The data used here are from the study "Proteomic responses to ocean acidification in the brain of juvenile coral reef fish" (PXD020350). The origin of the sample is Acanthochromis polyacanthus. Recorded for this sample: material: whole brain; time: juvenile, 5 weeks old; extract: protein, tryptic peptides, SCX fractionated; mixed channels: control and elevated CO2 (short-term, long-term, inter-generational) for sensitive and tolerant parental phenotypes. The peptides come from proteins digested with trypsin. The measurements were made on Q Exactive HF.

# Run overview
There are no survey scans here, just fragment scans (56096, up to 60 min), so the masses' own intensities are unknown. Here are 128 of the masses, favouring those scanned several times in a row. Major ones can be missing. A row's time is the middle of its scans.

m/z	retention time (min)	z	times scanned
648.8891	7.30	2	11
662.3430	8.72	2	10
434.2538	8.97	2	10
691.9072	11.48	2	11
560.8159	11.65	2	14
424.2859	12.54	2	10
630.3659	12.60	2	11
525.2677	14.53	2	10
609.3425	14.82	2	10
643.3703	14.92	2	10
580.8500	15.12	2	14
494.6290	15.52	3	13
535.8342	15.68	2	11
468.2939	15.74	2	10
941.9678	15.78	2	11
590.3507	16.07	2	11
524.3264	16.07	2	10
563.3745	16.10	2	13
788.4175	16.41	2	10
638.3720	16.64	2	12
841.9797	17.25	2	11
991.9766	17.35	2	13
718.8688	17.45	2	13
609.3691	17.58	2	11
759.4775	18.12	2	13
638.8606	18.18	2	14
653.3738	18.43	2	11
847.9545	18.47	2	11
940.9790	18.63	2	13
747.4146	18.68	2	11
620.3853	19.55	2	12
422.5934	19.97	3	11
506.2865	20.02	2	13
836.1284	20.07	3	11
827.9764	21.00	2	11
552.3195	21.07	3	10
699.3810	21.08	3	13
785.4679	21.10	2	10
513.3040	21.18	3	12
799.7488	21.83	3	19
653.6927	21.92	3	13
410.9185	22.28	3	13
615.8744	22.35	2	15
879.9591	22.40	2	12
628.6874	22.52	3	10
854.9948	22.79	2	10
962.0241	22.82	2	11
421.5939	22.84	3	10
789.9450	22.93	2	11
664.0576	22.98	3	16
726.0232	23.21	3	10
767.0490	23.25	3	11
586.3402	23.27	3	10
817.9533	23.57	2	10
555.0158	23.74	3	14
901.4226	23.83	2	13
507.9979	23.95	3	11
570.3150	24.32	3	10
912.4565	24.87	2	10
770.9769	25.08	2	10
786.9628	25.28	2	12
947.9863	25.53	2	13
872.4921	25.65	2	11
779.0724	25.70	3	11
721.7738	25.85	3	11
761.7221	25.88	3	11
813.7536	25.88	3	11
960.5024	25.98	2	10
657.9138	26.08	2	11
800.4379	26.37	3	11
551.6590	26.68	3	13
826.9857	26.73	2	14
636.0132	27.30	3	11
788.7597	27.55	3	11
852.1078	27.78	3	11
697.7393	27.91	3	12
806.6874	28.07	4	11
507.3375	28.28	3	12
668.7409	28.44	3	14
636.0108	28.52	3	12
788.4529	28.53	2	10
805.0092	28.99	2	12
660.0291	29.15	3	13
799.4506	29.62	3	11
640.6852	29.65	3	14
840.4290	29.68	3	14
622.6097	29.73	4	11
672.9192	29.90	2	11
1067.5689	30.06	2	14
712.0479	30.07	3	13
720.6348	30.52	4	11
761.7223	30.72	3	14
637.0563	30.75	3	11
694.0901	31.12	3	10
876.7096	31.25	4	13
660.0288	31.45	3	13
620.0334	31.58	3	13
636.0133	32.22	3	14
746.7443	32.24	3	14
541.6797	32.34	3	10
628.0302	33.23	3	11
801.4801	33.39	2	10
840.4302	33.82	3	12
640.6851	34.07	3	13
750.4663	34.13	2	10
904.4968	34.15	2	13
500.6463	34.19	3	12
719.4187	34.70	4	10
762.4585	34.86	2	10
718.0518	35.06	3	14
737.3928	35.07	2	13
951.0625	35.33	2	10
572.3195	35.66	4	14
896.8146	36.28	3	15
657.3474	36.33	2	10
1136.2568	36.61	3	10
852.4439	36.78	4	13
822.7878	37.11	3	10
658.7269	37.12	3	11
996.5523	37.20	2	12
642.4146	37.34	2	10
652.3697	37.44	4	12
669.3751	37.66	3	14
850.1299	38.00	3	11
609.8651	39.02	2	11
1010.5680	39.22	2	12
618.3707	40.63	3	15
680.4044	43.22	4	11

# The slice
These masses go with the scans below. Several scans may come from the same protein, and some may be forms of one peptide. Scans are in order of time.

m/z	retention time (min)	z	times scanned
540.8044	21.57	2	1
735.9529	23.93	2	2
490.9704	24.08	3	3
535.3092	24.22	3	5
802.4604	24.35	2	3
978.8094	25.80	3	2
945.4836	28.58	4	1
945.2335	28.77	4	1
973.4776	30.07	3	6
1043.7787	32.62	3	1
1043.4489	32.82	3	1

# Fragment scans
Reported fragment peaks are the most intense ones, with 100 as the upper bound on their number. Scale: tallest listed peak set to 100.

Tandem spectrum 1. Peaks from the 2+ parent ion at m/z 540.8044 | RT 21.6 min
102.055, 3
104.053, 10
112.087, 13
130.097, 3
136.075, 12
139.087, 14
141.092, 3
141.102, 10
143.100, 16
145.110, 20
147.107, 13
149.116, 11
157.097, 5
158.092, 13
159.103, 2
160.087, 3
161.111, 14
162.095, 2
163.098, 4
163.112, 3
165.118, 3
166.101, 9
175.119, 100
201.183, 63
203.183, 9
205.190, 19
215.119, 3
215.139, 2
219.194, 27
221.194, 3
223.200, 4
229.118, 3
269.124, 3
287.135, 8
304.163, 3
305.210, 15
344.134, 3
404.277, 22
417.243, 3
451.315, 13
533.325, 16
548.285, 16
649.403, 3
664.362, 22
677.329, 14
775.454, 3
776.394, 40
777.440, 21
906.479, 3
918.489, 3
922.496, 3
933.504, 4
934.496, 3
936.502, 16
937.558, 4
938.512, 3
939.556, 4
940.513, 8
Hits: unassigned

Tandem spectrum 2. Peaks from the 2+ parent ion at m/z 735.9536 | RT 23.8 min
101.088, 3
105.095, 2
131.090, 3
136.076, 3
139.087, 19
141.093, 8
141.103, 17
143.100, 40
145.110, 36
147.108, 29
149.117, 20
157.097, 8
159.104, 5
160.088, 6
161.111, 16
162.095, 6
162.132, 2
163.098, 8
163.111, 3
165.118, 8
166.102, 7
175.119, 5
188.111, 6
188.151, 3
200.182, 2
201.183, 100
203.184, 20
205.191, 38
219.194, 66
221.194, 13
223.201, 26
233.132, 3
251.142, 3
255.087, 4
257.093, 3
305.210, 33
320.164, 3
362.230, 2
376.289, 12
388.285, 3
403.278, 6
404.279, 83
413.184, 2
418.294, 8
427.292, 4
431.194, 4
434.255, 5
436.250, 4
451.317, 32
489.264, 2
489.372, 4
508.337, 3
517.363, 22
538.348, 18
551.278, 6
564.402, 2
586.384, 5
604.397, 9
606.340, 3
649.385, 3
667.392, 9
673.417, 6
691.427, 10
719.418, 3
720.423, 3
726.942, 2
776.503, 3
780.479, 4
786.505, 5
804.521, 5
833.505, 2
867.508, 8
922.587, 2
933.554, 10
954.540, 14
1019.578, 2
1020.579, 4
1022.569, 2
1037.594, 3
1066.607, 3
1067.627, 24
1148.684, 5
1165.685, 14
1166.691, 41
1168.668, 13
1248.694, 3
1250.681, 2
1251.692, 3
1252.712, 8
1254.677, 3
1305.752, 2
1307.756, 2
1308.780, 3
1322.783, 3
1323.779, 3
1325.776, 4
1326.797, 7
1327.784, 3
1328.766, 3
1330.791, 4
Hits: {"[+304.2054]-VLSSIESK[+304.2054]": 0.99}
Protein: 14-3-3 protein zeta-like (A0A3Q1F6K3)
Explained peaks:
305.210 → whole tag
376.289 → a1
404.279 → b1
434.255 → y5^2
451.317 → y1
489.372 → a2
517.363 → b2
538.348 → y2
586.384 → b3-H2O
604.397 → b3
649.385 → y3-H2O
667.392 → y3
673.417 → b4-H2O
691.427 → b4
726.942 → precursor-H2O^2
780.479 → y4
786.505 → b5-H2O
867.508 → y5
933.554 → b6
954.540 → y6
1020.579 → b7
1067.627 → y7

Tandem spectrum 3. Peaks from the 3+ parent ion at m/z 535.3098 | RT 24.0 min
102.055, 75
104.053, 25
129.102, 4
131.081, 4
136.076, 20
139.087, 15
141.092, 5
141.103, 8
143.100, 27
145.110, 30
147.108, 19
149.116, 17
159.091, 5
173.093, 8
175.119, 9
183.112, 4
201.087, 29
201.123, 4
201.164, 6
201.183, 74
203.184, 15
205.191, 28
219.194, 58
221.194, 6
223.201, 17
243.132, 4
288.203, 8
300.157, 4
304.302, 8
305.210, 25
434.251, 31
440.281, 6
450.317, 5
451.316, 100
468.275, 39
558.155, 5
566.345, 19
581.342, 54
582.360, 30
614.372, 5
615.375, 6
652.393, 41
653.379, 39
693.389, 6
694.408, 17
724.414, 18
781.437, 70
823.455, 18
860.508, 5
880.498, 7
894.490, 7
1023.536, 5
Hits: {"[+304.2054]-YLAEVASDK[+304.2054]": 0.99}
Protein: 14-3-3 protein zeta-like (A0A3Q1F6K3)
Explained peaks:
102.055 → immonium E
136.076 → immonium Y
300.157 → internal AEV
305.210 → whole tag
440.281 → a1
451.316 → y1
468.275 → b1
566.345 → y2
652.393 → b3
653.379 → y3
724.414 → y4
781.437 → b4
880.498 → b5

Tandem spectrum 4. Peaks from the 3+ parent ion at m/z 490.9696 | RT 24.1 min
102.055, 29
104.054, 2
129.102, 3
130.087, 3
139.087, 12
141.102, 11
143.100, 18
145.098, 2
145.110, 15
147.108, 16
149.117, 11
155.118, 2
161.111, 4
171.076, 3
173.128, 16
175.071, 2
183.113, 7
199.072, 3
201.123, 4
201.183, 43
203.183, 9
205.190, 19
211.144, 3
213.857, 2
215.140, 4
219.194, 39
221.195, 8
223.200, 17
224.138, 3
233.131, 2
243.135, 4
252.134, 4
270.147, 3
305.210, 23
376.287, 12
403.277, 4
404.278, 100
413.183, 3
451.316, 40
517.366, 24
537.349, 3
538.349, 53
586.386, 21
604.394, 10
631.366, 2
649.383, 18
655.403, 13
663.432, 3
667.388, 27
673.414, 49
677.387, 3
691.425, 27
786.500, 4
The same neutral mass as scan 2, at another charge and at about the same time. Recurring here: that scan's b1, b2, b3, b4, y1, y2 and y3.
Hits: {"[+304.2054]-VLSSIESK[+304.2054]": 0.99}
Protein: 14-3-3 protein zeta-like (A0A3Q1F6K3)
Explained peaks:
102.055 → immonium E
173.128 → internal LS-CO
175.071 → internal SS
183.113 → internal LS-H2O
201.123 → internal LS
215.140 → internal IE-CO
243.135 → internal IE
305.210 → whole tag
376.287 → a1
404.278 → b1
451.316 → y1
517.366 → b2
538.349 → y2
586.386 → b3-H2O
604.394 → b3
649.383 → y3-H2O
663.432 → a4
667.388 → y3
673.414 → b4-H2O
691.425 → b4
786.500 → b5-H2O

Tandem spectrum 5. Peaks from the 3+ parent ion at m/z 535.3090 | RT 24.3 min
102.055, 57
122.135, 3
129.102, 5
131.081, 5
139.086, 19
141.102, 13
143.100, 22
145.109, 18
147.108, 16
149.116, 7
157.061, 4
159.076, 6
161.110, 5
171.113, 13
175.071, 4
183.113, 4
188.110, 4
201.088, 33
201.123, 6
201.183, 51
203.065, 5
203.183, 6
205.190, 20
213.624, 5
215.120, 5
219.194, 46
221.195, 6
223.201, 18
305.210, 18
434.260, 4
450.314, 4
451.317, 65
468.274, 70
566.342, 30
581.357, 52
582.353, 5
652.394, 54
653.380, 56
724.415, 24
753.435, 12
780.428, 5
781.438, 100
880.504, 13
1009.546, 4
Same precursor as scan 3 and at about the same time. Recurring here: that scan's b1, b3, b4, b5, y1, y2, y3 and y4.
Hits: {"[+304.2054]-YLAEVASDK[+304.2054]": 0.99}
Protein: 14-3-3 protein zeta-like (A0A3Q1F6K3)
Explained peaks:
102.055 → immonium E
131.081 → internal AS-CO
159.076 → internal AS
171.113 → internal VA
175.071 → internal SD-CO
201.088 → internal AE
203.065 → internal SD
305.210 → whole tag
451.317 → y1
468.274 → b1
566.342 → y2
581.357 → b2
652.394 → b3
653.380 → y3
724.415 → y4
781.438 → b4
880.504 → b5

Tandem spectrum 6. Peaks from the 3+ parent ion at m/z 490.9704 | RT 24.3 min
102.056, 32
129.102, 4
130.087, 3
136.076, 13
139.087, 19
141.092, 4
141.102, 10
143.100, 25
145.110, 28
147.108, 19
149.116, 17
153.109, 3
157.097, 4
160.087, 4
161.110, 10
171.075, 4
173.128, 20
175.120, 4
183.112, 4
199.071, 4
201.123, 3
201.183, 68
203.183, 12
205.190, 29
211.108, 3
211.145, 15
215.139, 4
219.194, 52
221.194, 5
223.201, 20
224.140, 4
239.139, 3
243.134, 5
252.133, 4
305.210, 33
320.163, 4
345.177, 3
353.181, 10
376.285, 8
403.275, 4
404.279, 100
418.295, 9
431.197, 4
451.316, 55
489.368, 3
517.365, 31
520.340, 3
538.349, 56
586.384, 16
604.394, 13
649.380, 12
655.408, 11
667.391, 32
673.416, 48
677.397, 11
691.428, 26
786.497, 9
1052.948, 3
The same precursor as scan 4 and at about the same time. Recurring here: that scan's b1, b2, b3, b4, y1, y2 and y3.
Hits: {"[+304.2054]-VLSSIESK[+304.2054]": 0.99}
Protein: 14-3-3 protein zeta-like (A0A3Q1F6K3)
Explained peaks:
102.056 → immonium E
173.128 → internal LS-CO
183.112 → internal LS-H2O
201.123 → internal LS
215.139 → internal IE-CO
243.134 → internal IE
305.210 → whole tag
376.285 → a1
404.279 → b1
451.316 → y1
489.368 → a2
517.365 → b2
520.340 → y2-H2O
538.349 → y2
586.384 → b3-H2O
604.394 → b3
649.380 → y3-H2O
667.391 → y3
673.416 → b4-H2O
691.428 → b4
786.497 → b5-H2O

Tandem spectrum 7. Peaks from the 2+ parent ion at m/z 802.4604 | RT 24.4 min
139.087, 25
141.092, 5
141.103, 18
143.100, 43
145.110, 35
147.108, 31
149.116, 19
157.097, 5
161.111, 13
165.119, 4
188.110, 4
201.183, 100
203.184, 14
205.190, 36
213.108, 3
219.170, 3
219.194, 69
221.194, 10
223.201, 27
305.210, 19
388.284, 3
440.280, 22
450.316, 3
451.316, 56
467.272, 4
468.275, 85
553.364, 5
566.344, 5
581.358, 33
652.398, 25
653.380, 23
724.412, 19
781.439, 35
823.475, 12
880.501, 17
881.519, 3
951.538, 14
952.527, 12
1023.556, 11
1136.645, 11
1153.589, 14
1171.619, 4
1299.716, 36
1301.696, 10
Same neutral mass as scan 5, at another charge and at about the same time. Shared peaks include scan 5's b2, b3, b4, b5, y1, y2, y3 and y4.
Hits: {"[+304.2054]-YLAEVASDK[+304.2054]": 0.99}
Protein: 14-3-3 protein zeta-like (A0A3Q1F6K3)
Explained peaks:
305.210 → whole tag
440.280 → a1
451.316 → y1
468.275 → b1
553.364 → a2
566.344 → y2
581.358 → b2
652.398 → b3
653.380 → y3
724.412 → y4
781.439 → b4
823.475 → y5
880.501 → b5
951.538 → b6
952.527 → y6
1023.556 → y7
1136.645 → y8
1153.589 → b8

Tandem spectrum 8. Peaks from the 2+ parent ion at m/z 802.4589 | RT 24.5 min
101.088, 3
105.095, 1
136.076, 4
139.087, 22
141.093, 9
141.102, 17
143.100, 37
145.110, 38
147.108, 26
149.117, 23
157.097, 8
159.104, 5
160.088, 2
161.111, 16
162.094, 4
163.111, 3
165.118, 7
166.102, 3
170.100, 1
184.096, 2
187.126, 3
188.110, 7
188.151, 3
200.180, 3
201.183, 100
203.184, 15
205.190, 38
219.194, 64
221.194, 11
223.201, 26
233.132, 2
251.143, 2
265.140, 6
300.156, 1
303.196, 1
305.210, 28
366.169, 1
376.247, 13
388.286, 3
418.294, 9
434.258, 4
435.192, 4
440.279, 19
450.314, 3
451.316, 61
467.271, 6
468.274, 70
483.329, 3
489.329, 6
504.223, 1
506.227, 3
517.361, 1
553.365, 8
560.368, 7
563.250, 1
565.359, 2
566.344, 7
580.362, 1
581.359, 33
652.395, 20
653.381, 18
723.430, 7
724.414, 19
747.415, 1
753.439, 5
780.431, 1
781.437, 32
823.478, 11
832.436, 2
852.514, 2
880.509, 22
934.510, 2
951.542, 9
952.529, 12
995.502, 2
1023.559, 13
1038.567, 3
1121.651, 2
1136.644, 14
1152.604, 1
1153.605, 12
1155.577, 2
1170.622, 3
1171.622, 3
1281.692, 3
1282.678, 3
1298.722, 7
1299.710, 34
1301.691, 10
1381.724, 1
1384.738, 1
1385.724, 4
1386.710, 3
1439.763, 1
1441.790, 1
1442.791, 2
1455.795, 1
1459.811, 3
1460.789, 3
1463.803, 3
The same neutral mass as scan 5, at another charge and at about the same time. Recurring here: scan 5's b2, b3, b4, b5, y1, y2, y3 and y4.
Hits: {"[+304.2054]-YLAEVASDK[+304.2054]": 0.99}
Protein: 14-3-3 protein zeta-like (A0A3Q1F6K3)
Explained peaks:
136.076 → immonium Y
300.156 → internal AEV
305.210 → whole tag
440.279 → a1
451.316 → y1
468.274 → b1
553.365 → a2
566.344 → y2
581.359 → b2
652.395 → b3
653.381 → y3
724.414 → y4
753.439 → a4
781.437 → b4
823.478 → y5
852.514 → a5
880.509 → b5
934.510 → y6-H2O
951.542 → b6
952.529 → y6
1023.559 → y7
1038.567 → b7
1136.644 → y8
1153.605 → b8

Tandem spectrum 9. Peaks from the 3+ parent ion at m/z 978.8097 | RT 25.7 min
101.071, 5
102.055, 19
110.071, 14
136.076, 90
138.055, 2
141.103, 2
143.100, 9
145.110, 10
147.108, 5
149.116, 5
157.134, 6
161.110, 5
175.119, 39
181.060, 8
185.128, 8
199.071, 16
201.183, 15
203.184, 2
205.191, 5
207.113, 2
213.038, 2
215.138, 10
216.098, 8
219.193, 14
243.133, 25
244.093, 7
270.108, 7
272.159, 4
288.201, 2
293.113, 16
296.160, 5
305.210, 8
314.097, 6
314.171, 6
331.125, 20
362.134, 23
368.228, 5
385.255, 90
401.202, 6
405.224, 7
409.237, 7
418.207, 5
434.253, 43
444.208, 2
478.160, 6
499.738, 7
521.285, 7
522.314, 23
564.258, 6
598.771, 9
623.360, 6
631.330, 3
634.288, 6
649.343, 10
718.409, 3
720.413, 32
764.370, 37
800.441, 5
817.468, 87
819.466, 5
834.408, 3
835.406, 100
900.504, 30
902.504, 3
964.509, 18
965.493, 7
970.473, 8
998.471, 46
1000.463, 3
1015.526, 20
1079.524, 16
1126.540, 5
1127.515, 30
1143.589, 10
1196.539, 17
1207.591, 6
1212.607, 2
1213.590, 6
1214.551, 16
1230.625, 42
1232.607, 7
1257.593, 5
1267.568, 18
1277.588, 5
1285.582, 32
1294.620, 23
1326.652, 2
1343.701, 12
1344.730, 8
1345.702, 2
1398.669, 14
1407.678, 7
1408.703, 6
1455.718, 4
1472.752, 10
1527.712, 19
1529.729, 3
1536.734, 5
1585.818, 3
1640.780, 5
Hits: {"[+304.2054]-ESQDAYESALEISQDM[+15.9949]PPTHPIR": 0.99}
Protein: 14-3-3 protein zeta-like (A0A3Q1F6K3)
Explained peaks:
101.071 → immonium Q
102.055 → immonium E
110.071 → immonium H
136.076 → immonium Y
157.134 → internal AL-CO
175.119 → y1
185.128 → internal AL
215.138 → internal LE-CO
216.098 → internal SQ
243.133 → internal LE
244.093 → internal QD
272.159 → internal SAL
288.201 → y2
293.113 → internal YE
296.160 → internal PPT
305.210 → whole tag
314.171 → internal ALE
331.125 → internal SQD
368.228 → y3-NH3
385.255 → y3
401.202 → internal ESAL
409.237 → y7^2
434.253 → b1
444.208 → internal ISQD
478.160 → internal SQDM[+15.9949]
521.285 → b2
522.314 → y4
623.360 → y5
631.330 → b3-H2O
649.343 → b3
720.413 → y6
764.370 → b4
800.441 → y7-NH3
817.468 → y7
835.406 → b5
900.504 → y8-CH4SO
964.509 → y8
970.473 → a6
998.471 → b6
1015.526 → y9-CH4SO
1079.524 → y9
1127.515 → b7
1143.589 → y10-CH4SO
1196.539 → b8-H2O
1207.591 → y10
1214.551 → b8
1230.625 → y11-CH4SO
1257.593 → a9
1267.568 → b9-H2O
1277.588 → y11-NH3
1285.582 → b9
1294.620 → y11
1343.701 → y12-CH4SO
1398.669 → b10
1472.752 → y13-CH4SO
1527.712 → b11
1536.734 → y13
1640.780 → b12

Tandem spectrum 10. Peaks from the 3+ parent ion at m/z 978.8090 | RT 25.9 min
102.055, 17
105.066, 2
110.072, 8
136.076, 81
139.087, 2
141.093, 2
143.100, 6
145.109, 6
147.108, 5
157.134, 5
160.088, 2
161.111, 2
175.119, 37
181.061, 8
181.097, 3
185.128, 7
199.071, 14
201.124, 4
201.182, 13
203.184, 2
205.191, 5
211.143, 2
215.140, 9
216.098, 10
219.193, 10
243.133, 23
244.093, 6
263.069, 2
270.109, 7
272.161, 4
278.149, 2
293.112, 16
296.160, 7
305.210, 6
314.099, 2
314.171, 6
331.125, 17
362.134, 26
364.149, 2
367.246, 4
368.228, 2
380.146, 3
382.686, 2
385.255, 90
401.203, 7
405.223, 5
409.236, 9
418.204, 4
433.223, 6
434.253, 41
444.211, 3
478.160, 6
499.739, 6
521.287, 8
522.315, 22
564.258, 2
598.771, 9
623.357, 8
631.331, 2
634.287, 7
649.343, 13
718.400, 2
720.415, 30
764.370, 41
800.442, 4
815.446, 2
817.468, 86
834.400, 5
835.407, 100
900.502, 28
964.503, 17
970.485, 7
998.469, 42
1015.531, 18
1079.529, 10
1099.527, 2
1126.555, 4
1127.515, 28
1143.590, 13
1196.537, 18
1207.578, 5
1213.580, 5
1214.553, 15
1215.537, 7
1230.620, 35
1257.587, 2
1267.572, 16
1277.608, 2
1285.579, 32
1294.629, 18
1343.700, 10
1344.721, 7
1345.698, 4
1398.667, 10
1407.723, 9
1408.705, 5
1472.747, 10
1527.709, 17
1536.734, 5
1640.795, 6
Same precursor as scan 9 and at about the same time. Shared peaks include scan 9's y6, y7, y7^2, y8, y9, y10, y11 and y13.
Hits: {"[+304.2054]-ESQDAYESALEISQDM[+15.9949]PPTHPIR": 0.99}
Protein: 14-3-3 protein zeta-like (A0A3Q1F6K3)
Explained peaks:
102.055 → immonium E
110.072 → immonium H
136.076 → immonium Y
157.134 → internal AL-CO
175.119 → y1
185.128 → internal AL
201.124 → internal IS
211.143 → internal PI
215.140 → internal LE-CO
216.098 → internal SQ
243.133 → internal LE
244.093 → internal QD
263.069 → internal DM[+15.9949]
272.161 → internal SAL
278.149 → internal PPT-H2O
293.112 → internal YE
296.160 → internal PPT
305.210 → whole tag
314.171 → internal ALE
331.125 → internal SQD
362.134 → internal YES-H2O
364.149 → internal AYE
367.246 → y3-H2O
368.228 → y3-NH3
380.146 → internal YES
385.255 → y3
401.203 → internal ESAL
409.236 → y7^2
434.253 → b1
444.211 → internal ISQD
478.160 → internal SQDM[+15.9949]
521.287 → b2
522.315 → y4
623.357 → y5
631.331 → b3-H2O
649.343 → b3
720.415 → y6
764.370 → b4
800.442 → y7-NH3
817.468 → y7
835.407 → b5
900.502 → y8-CH4SO
964.503 → y8
998.469 → b6
1015.531 → y9-CH4SO
1079.529 → y9
1127.515 → b7
1143.590 → y10-CH4SO
1196.537 → b8-H2O
1207.578 → y10
1214.553 → b8
1230.620 → y11-CH4SO
1257.587 → a9
1267.572 → b9-H2O
1277.608 → y11-NH3
1285.579 → b9
1294.629 → y11
1343.700 → y12-CH4SO
1398.667 → b10
1472.747 → y13-CH4SO
1527.709 → b11
1536.734 → y13
1640.795 → b12

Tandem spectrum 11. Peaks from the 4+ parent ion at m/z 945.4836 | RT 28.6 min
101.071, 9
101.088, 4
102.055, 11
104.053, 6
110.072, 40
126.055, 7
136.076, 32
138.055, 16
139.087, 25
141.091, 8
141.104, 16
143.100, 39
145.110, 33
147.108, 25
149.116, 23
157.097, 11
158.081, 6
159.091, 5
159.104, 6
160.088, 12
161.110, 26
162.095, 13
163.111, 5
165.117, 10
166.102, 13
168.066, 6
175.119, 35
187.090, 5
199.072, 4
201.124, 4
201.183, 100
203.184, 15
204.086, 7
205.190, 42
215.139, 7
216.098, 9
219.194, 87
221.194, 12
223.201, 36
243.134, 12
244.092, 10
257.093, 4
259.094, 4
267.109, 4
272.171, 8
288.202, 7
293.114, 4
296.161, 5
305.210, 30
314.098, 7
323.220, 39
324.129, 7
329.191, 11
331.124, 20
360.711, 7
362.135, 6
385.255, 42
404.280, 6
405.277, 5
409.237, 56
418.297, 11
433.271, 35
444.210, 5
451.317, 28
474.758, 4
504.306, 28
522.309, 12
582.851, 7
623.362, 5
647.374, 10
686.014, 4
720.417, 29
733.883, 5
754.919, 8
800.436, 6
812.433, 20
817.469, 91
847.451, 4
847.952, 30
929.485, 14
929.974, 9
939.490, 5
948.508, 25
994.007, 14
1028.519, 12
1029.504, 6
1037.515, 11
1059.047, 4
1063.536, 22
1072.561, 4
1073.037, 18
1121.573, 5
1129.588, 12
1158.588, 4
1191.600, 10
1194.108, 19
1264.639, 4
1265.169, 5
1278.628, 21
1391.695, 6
Hits: {"[+304.2054]-QAPMK[+304.2054]ESQDAYESALEISQDMPPTHPIR selected as M+1": 0.99}
Protein: 14-3-3 protein zeta-like (A0A3Q1F6K3)
Explained peaks:
101.071 → immonium Q
102.055 → immonium E
104.053 → immonium M
110.072 → immonium H
136.076 → immonium Y
175.119 → y1
201.124 → internal IS
215.139 → internal LE-CO
216.098 → internal SQ
243.134 → internal LE
244.092 → internal QD
288.202 → y2
293.114 → internal YE
296.161 → internal PPT
305.210 → whole tag
331.124 → internal SQD
360.711 → y6^2
385.255 → y3
405.277 → a1
409.237 → y7^2
433.271 → b1
444.210 → internal ISQD
474.758 → y8^2
504.306 → b2
522.309 → y4
582.851 → b5^2
623.362 → y5
647.374 → b6^2
720.417 → y6
754.919 → b8^2
800.436 → y7-NH3
812.433 → b9^2
817.469 → y7
847.952 → b10^2
929.485 → b11^2
948.508 → y8
994.007 → b12^2
1028.519 → b13-H2O^2
1037.515 → b13^2
1063.536 → y9
1073.037 → b14^2
1129.588 → b15^2
1191.600 → y10
1194.108 → b16^2
1278.628 → y11
1391.695 → y12

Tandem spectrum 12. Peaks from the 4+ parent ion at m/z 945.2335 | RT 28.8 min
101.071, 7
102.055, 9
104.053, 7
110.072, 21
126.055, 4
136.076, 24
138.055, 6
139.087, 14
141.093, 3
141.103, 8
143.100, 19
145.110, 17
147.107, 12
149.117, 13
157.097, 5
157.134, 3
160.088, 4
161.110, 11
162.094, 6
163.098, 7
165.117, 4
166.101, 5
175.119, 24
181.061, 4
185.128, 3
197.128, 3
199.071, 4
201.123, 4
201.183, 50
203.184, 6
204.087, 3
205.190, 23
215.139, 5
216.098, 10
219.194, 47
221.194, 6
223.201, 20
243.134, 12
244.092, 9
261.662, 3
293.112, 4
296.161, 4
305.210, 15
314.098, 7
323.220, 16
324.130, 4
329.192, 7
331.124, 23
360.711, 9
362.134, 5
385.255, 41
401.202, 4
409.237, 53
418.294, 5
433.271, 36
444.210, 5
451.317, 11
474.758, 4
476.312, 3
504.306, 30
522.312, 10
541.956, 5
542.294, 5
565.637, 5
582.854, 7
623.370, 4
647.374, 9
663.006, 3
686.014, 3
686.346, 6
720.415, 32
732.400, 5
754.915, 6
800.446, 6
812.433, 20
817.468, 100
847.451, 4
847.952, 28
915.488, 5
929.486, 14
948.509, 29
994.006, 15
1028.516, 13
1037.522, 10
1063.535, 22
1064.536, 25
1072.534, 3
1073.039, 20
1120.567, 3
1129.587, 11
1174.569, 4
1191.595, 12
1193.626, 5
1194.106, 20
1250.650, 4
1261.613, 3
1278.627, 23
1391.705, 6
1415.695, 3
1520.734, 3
Compared with scan 9, the neutral mass is about 843.50 Da heavier. Shared peaks include that scan's y1, y3, y4, y6, y7 and y7^2.
Hits: {"[+304.2054]-QAPMK[+304.2054]ESQDAYESALEISQDMPPTHPIR": 0.99}
Protein: 14-3-3 protein zeta-like (A0A3Q1F6K3)
Explained peaks:
101.071 → immonium Q
102.055 → immonium E
104.053 → immonium M
110.072 → immonium H
136.076 → immonium Y
157.134 → internal AL-CO
175.119 → y1
185.128 → internal AL
201.123 → internal IS
215.139 → internal LE-CO
216.098 → internal SQ
243.134 → internal LE
244.092 → internal QD
261.662 → y4^2
293.112 → internal YE
296.161 → internal PPT
305.210 → whole tag
331.124 → internal SQD
360.711 → y6^2
385.255 → y3
401.202 → internal ESAL
409.237 → y7^2
433.271 → b1
444.210 → internal ISQD
474.758 → y8^2
476.312 → a2
504.306 → b2
522.312 → y4
582.854 → b5^2
647.374 → b6^2
720.415 → y6
732.400 → b4
754.915 → b8^2
800.446 → y7-NH3
812.433 → b9^2
817.468 → y7
847.952 → b10^2
929.486 → b11^2
948.509 → y8
994.006 → b12^2
1028.516 → b13-H2O^2
1037.522 → b13^2
1063.535 → y9
1064.536 → b14-NH3^2
1073.039 → b14^2
1120.567 → b15-H2O^2
1129.587 → b15^2
1174.569 → y10-NH3
1191.595 → y10
1194.106 → b16^2
1250.650 → b17^2
1278.627 → y11
1391.705 → y12
1415.695 → b20^2

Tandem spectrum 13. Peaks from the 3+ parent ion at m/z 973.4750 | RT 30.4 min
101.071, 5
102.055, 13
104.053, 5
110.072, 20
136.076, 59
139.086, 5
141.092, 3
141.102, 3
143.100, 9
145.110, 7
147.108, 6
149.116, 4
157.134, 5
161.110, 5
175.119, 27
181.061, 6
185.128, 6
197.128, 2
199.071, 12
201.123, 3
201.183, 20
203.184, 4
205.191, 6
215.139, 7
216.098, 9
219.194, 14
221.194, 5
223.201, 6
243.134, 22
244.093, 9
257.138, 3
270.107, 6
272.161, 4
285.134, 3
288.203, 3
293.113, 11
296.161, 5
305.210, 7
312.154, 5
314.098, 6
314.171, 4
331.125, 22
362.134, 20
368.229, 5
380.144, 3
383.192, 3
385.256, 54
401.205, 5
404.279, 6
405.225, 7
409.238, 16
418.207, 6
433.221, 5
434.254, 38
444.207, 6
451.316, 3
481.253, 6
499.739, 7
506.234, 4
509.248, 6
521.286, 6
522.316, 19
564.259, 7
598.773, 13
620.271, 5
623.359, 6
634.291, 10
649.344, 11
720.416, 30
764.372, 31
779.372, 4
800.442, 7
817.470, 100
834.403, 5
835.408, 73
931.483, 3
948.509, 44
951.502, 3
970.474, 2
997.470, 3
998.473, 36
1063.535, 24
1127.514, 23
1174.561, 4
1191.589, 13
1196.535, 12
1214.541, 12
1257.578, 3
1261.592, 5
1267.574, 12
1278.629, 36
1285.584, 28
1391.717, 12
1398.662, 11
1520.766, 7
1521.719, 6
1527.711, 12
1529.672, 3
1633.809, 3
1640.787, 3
Relative to scan 10, the neutral mass is about 16.00 Da lighter. Recurring here: that scan's b12, y1, y3, y4, y5, y6, y7 and y7^2. Moved by the same mass: scan 10's y8 to 948.509, y9 to 1063.535, y10 to 1191.589, y11 to 1278.629.
Hits: {"[+304.2054]-ESQDAYESALEISQDMPPTHPIR": 0.99}
Protein: 14-3-3 protein zeta-like (A0A3Q1F6K3)
Explained peaks:
101.071 → immonium Q
102.055 → immonium E
104.053 → immonium M
110.072 → immonium H
136.076 → immonium Y
157.134 → internal AL-CO
175.119 → y1
185.128 → internal AL
201.123 → internal IS
215.139 → internal LE-CO
216.098 → internal SQ
243.134 → internal LE
244.093 → internal QD
272.161 → internal SAL
288.203 → y2
293.113 → internal YE
296.161 → internal PPT
305.210 → whole tag
314.171 → internal ALE
331.125 → internal SQD
362.134 → internal YES-H2O
368.229 → y3-NH3
380.144 → internal YES
385.256 → y3
401.205 → internal ESAL
409.238 → y7^2
433.221 → internal PPTH
434.254 → b1
444.207 → internal ISQD
521.286 → b2
522.316 → y4
623.359 → y5
649.344 → b3
720.416 → y6
764.372 → b4
800.442 → y7-NH3
817.470 → y7
835.408 → b5
931.483 → y8-NH3
948.509 → y8
970.474 → a6
998.473 → b6
1063.535 → y9
1127.514 → b7
1174.561 → y10-NH3
1191.589 → y10
1196.535 → b8-H2O
1214.541 → b8
1261.592 → y11-NH3
1267.574 → b20^2
1278.629 → y11
1285.584 → b9
1391.717 → y12
1398.662 → b10
1520.766 → y13
1527.711 → b11
1640.787 → b12

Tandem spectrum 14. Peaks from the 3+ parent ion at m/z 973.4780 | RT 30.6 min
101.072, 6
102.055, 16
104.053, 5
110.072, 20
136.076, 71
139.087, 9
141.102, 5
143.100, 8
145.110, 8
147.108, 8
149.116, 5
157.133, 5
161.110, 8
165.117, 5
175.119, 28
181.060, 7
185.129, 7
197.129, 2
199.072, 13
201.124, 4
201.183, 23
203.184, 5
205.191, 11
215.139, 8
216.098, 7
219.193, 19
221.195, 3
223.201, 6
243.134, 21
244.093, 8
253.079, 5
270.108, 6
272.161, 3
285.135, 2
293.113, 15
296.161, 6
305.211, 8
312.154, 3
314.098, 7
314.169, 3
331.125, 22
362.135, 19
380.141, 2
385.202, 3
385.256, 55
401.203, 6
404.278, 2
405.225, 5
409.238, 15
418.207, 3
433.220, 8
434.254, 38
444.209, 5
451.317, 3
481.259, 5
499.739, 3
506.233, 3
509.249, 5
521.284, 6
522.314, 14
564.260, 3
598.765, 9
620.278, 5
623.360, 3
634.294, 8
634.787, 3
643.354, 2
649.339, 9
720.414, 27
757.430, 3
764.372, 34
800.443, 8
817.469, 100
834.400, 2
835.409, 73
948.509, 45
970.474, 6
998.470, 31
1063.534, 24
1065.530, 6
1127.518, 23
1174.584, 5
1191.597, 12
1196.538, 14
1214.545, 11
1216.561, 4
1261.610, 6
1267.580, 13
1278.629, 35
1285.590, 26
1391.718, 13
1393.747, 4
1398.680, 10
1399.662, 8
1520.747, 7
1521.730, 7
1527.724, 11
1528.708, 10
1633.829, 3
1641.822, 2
Same precursor as scan 13 and at about the same time. The peaks in common include scan 13's y7, y7^2, y8, y9, y10, y11, y12 and y13.
Hits: {"[+304.2054]-ESQDAYESALEISQDMPPTHPIR": 0.99}
Protein: 14-3-3 protein zeta-like (A0A3Q1F6K3)
Explained peaks:
101.072 → immonium Q
102.055 → immonium E
104.053 → immonium M
110.072 → immonium H
136.076 → immonium Y
157.133 → internal AL-CO
175.119 → y1
185.129 → internal AL
201.124 → internal IS
215.139 → internal LE-CO
216.098 → internal SQ
243.134 → internal LE
244.093 → internal QD
272.161 → internal SAL
293.113 → internal YE
296.161 → internal PPT
305.211 → whole tag
314.169 → internal ALE
331.125 → internal SQD
385.256 → y3
401.203 → internal ESAL
409.238 → y7^2
433.220 → internal PPTH
434.254 → b1
444.209 → internal ISQD
521.284 → b2
522.314 → y4
623.360 → y5
643.354 → internal PPTHPI
649.339 → b3
720.414 → y6
764.372 → b4
800.443 → y7-NH3
817.469 → y7
835.409 → b5
948.509 → y8
970.474 → a6
998.470 → b6
1063.534 → y9
1127.518 → b7
1191.597 → y10
1196.538 → b8-H2O
1214.545 → b8
1261.610 → y11-NH3
1267.580 → b20^2
1278.629 → y11
1285.590 → b9
1391.718 → y12
1398.680 → b10
1520.747 → y13
1527.724 → b11
1633.829 → y14

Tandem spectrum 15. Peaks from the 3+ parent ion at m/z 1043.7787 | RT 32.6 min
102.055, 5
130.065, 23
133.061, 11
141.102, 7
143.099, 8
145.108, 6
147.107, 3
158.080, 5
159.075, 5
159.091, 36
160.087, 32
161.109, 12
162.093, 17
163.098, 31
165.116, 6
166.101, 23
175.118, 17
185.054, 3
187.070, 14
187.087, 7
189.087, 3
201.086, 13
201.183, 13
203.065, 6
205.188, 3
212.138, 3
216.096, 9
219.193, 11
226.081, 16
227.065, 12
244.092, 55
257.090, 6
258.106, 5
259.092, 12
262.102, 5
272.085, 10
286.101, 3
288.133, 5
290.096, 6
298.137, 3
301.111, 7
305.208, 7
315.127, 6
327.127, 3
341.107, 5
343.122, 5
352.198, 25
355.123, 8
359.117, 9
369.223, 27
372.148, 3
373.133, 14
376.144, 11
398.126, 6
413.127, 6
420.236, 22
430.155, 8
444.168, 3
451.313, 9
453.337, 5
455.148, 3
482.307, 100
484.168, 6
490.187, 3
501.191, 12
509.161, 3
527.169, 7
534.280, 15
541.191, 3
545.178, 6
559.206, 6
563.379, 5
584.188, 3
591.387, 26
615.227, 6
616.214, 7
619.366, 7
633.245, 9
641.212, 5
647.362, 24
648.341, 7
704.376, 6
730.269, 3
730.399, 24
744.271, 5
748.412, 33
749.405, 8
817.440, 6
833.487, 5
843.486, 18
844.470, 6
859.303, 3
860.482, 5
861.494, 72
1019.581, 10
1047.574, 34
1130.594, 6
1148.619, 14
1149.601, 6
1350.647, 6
Hits: {"[+304.2054]-DNLTLWTSDSAAEEGDGGEGGEAGENEN selected as M+1": 0.90}
Protein: 14-3-3 protein zeta-like (A0A3Q1F6K3)
Explained peaks:
102.055 → immonium E
133.061 → y1
159.091 → immonium W
244.092 → y2-H2O
258.106 → internal GEA
262.102 → y2
272.085 → internal SDS-H2O
290.096 → internal SDS
301.111 → internal GEN
305.208 → whole tag
315.127 → internal GGEA
355.123 → internal ENE-H2O
359.117 → y3-NH3
372.148 → internal AGEN
373.133 → internal ENE
376.144 → y3
420.236 → b1
430.155 → internal GENE
490.187 → internal WTSD
534.280 → b2
545.178 → y5-NH3
615.227 → y6-H2O
616.214 → y6-NH3
619.366 → a3
633.245 → y6
647.362 → b3
730.399 → b4-H2O
744.271 → y7-H2O
748.412 → b4
843.486 → b5-H2O
844.470 → b5-NH3
859.303 → y9-NH3
861.494 → b5
1019.581 → a6
1047.574 → b6
1148.619 → b7

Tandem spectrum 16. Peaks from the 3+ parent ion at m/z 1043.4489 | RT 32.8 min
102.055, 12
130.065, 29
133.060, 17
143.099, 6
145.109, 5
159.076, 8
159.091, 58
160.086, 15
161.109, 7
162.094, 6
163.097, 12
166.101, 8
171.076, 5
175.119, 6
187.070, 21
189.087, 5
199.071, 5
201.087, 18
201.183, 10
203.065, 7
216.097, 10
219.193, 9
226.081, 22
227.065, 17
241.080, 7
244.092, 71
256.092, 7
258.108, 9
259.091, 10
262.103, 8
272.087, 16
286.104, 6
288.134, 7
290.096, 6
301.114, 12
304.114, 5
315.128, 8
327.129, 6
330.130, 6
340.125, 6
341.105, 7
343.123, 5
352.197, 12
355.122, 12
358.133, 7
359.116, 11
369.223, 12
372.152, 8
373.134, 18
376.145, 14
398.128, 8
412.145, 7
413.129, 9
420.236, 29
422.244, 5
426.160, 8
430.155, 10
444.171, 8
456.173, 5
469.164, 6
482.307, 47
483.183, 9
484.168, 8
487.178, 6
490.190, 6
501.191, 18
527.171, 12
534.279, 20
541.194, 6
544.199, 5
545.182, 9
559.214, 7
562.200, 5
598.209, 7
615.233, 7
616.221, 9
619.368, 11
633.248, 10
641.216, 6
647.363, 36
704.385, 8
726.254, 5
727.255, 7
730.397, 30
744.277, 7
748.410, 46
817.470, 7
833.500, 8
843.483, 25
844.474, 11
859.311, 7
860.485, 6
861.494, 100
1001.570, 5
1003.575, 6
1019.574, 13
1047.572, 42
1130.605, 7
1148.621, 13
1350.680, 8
Hits: {"[+304.2054]-DNLTLWTSDSAAEEGDGGEGGEAGENEN": 0.90}
Protein: 14-3-3 protein zeta-like (A0A3Q1F6K3)
Explained peaks:
102.055 → immonium E
133.060 → y1
159.076 → internal SA
159.091 → immonium W
171.076 → internal TS-H2O
187.070 → internal EG
189.087 → internal TS
201.087 → internal AE
203.065 → internal SD
241.080 → internal EE-H2O
244.092 → y2-H2O
258.108 → internal GEA
259.091 → internal EE
262.103 → y2
272.087 → internal SDS-H2O
286.104 → internal TSD-H2O
288.134 → internal WT
290.096 → internal SDS
301.114 → internal GEN
304.114 → internal TSD
315.128 → internal GGEA
330.130 → internal AEE
355.122 → internal ENE-H2O
358.133 → y3-H2O
359.116 → y3-NH3
372.152 → internal AGEN
373.134 → internal ENE
376.145 → y3
420.236 → b1
430.155 → internal GENE
487.178 → y4-H2O
490.190 → internal WTSD
534.279 → b2
544.199 → y5-H2O
545.182 → y5-NH3
615.233 → y6-H2O
616.221 → y6-NH3
619.368 → a3
633.248 → y6
647.363 → b3
730.397 → b4-H2O
744.277 → y7-H2O
748.410 → b4
833.500 → a5
843.483 → b5-H2O
844.474 → b5-NH3
859.311 → y9-NH3
861.494 → b5
1019.574 → a6
1047.572 → b6
1130.605 → b7-H2O
1148.621 → b7
1350.680 → b9

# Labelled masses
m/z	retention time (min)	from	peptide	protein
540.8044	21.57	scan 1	unknown	-
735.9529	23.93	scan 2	[+304.2054]-VLSSIESK[+304.2054]	14-3-3 protein zeta-like (A0A3Q1F6K3)
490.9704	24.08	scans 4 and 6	[+304.2054]-VLSSIESK[+304.2054]	14-3-3 protein zeta-like (A0A3Q1F6K3)
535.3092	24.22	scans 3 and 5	[+304.2054]-YLAEVASDK[+304.2054]	14-3-3 protein zeta-like (A0A3Q1F6K3)
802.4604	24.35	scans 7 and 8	[+304.2054]-YLAEVASDK[+304.2054]	14-3-3 protein zeta-like (A0A3Q1F6K3)
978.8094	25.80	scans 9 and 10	[+304.2054]-ESQDAYESALEISQDM[+15.9949]PPTHPIR	14-3-3 protein zeta-like (A0A3Q1F6K3)
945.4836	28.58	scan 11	[+304.2054]-QAPMK[+304.2054]ESQDAYESALEISQDMPPTHPIR selected as M+1	14-3-3 protein zeta-like (A0A3Q1F6K3)
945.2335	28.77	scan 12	[+304.2054]-QAPMK[+304.2054]ESQDAYESALEISQDMPPTHPIR	14-3-3 protein zeta-like (A0A3Q1F6K3)
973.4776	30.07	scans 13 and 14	[+304.2054]-ESQDAYESALEISQDMPPTHPIR	14-3-3 protein zeta-like (A0A3Q1F6K3)
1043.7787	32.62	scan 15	[+304.2054]-DNLTLWTSDSAAEEGDGGEGGEAGENEN selected as M+1	14-3-3 protein zeta-like (A0A3Q1F6K3)
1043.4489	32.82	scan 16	[+304.2054]-DNLTLWTSDSAAEEGDGGEGGEAGENEN	14-3-3 protein zeta-like (A0A3Q1F6K3)

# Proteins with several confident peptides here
- Scans 2, 3, 4, 5, 6, 7, 8, 9, 10, 11, 12, 13, 14, 15 and 16: 5 peptides of 14-3-3 protein zeta-like (A0A3Q1F6K3). These scans cover residues 63-70, 130-166 and 222-249 of its 249 residues.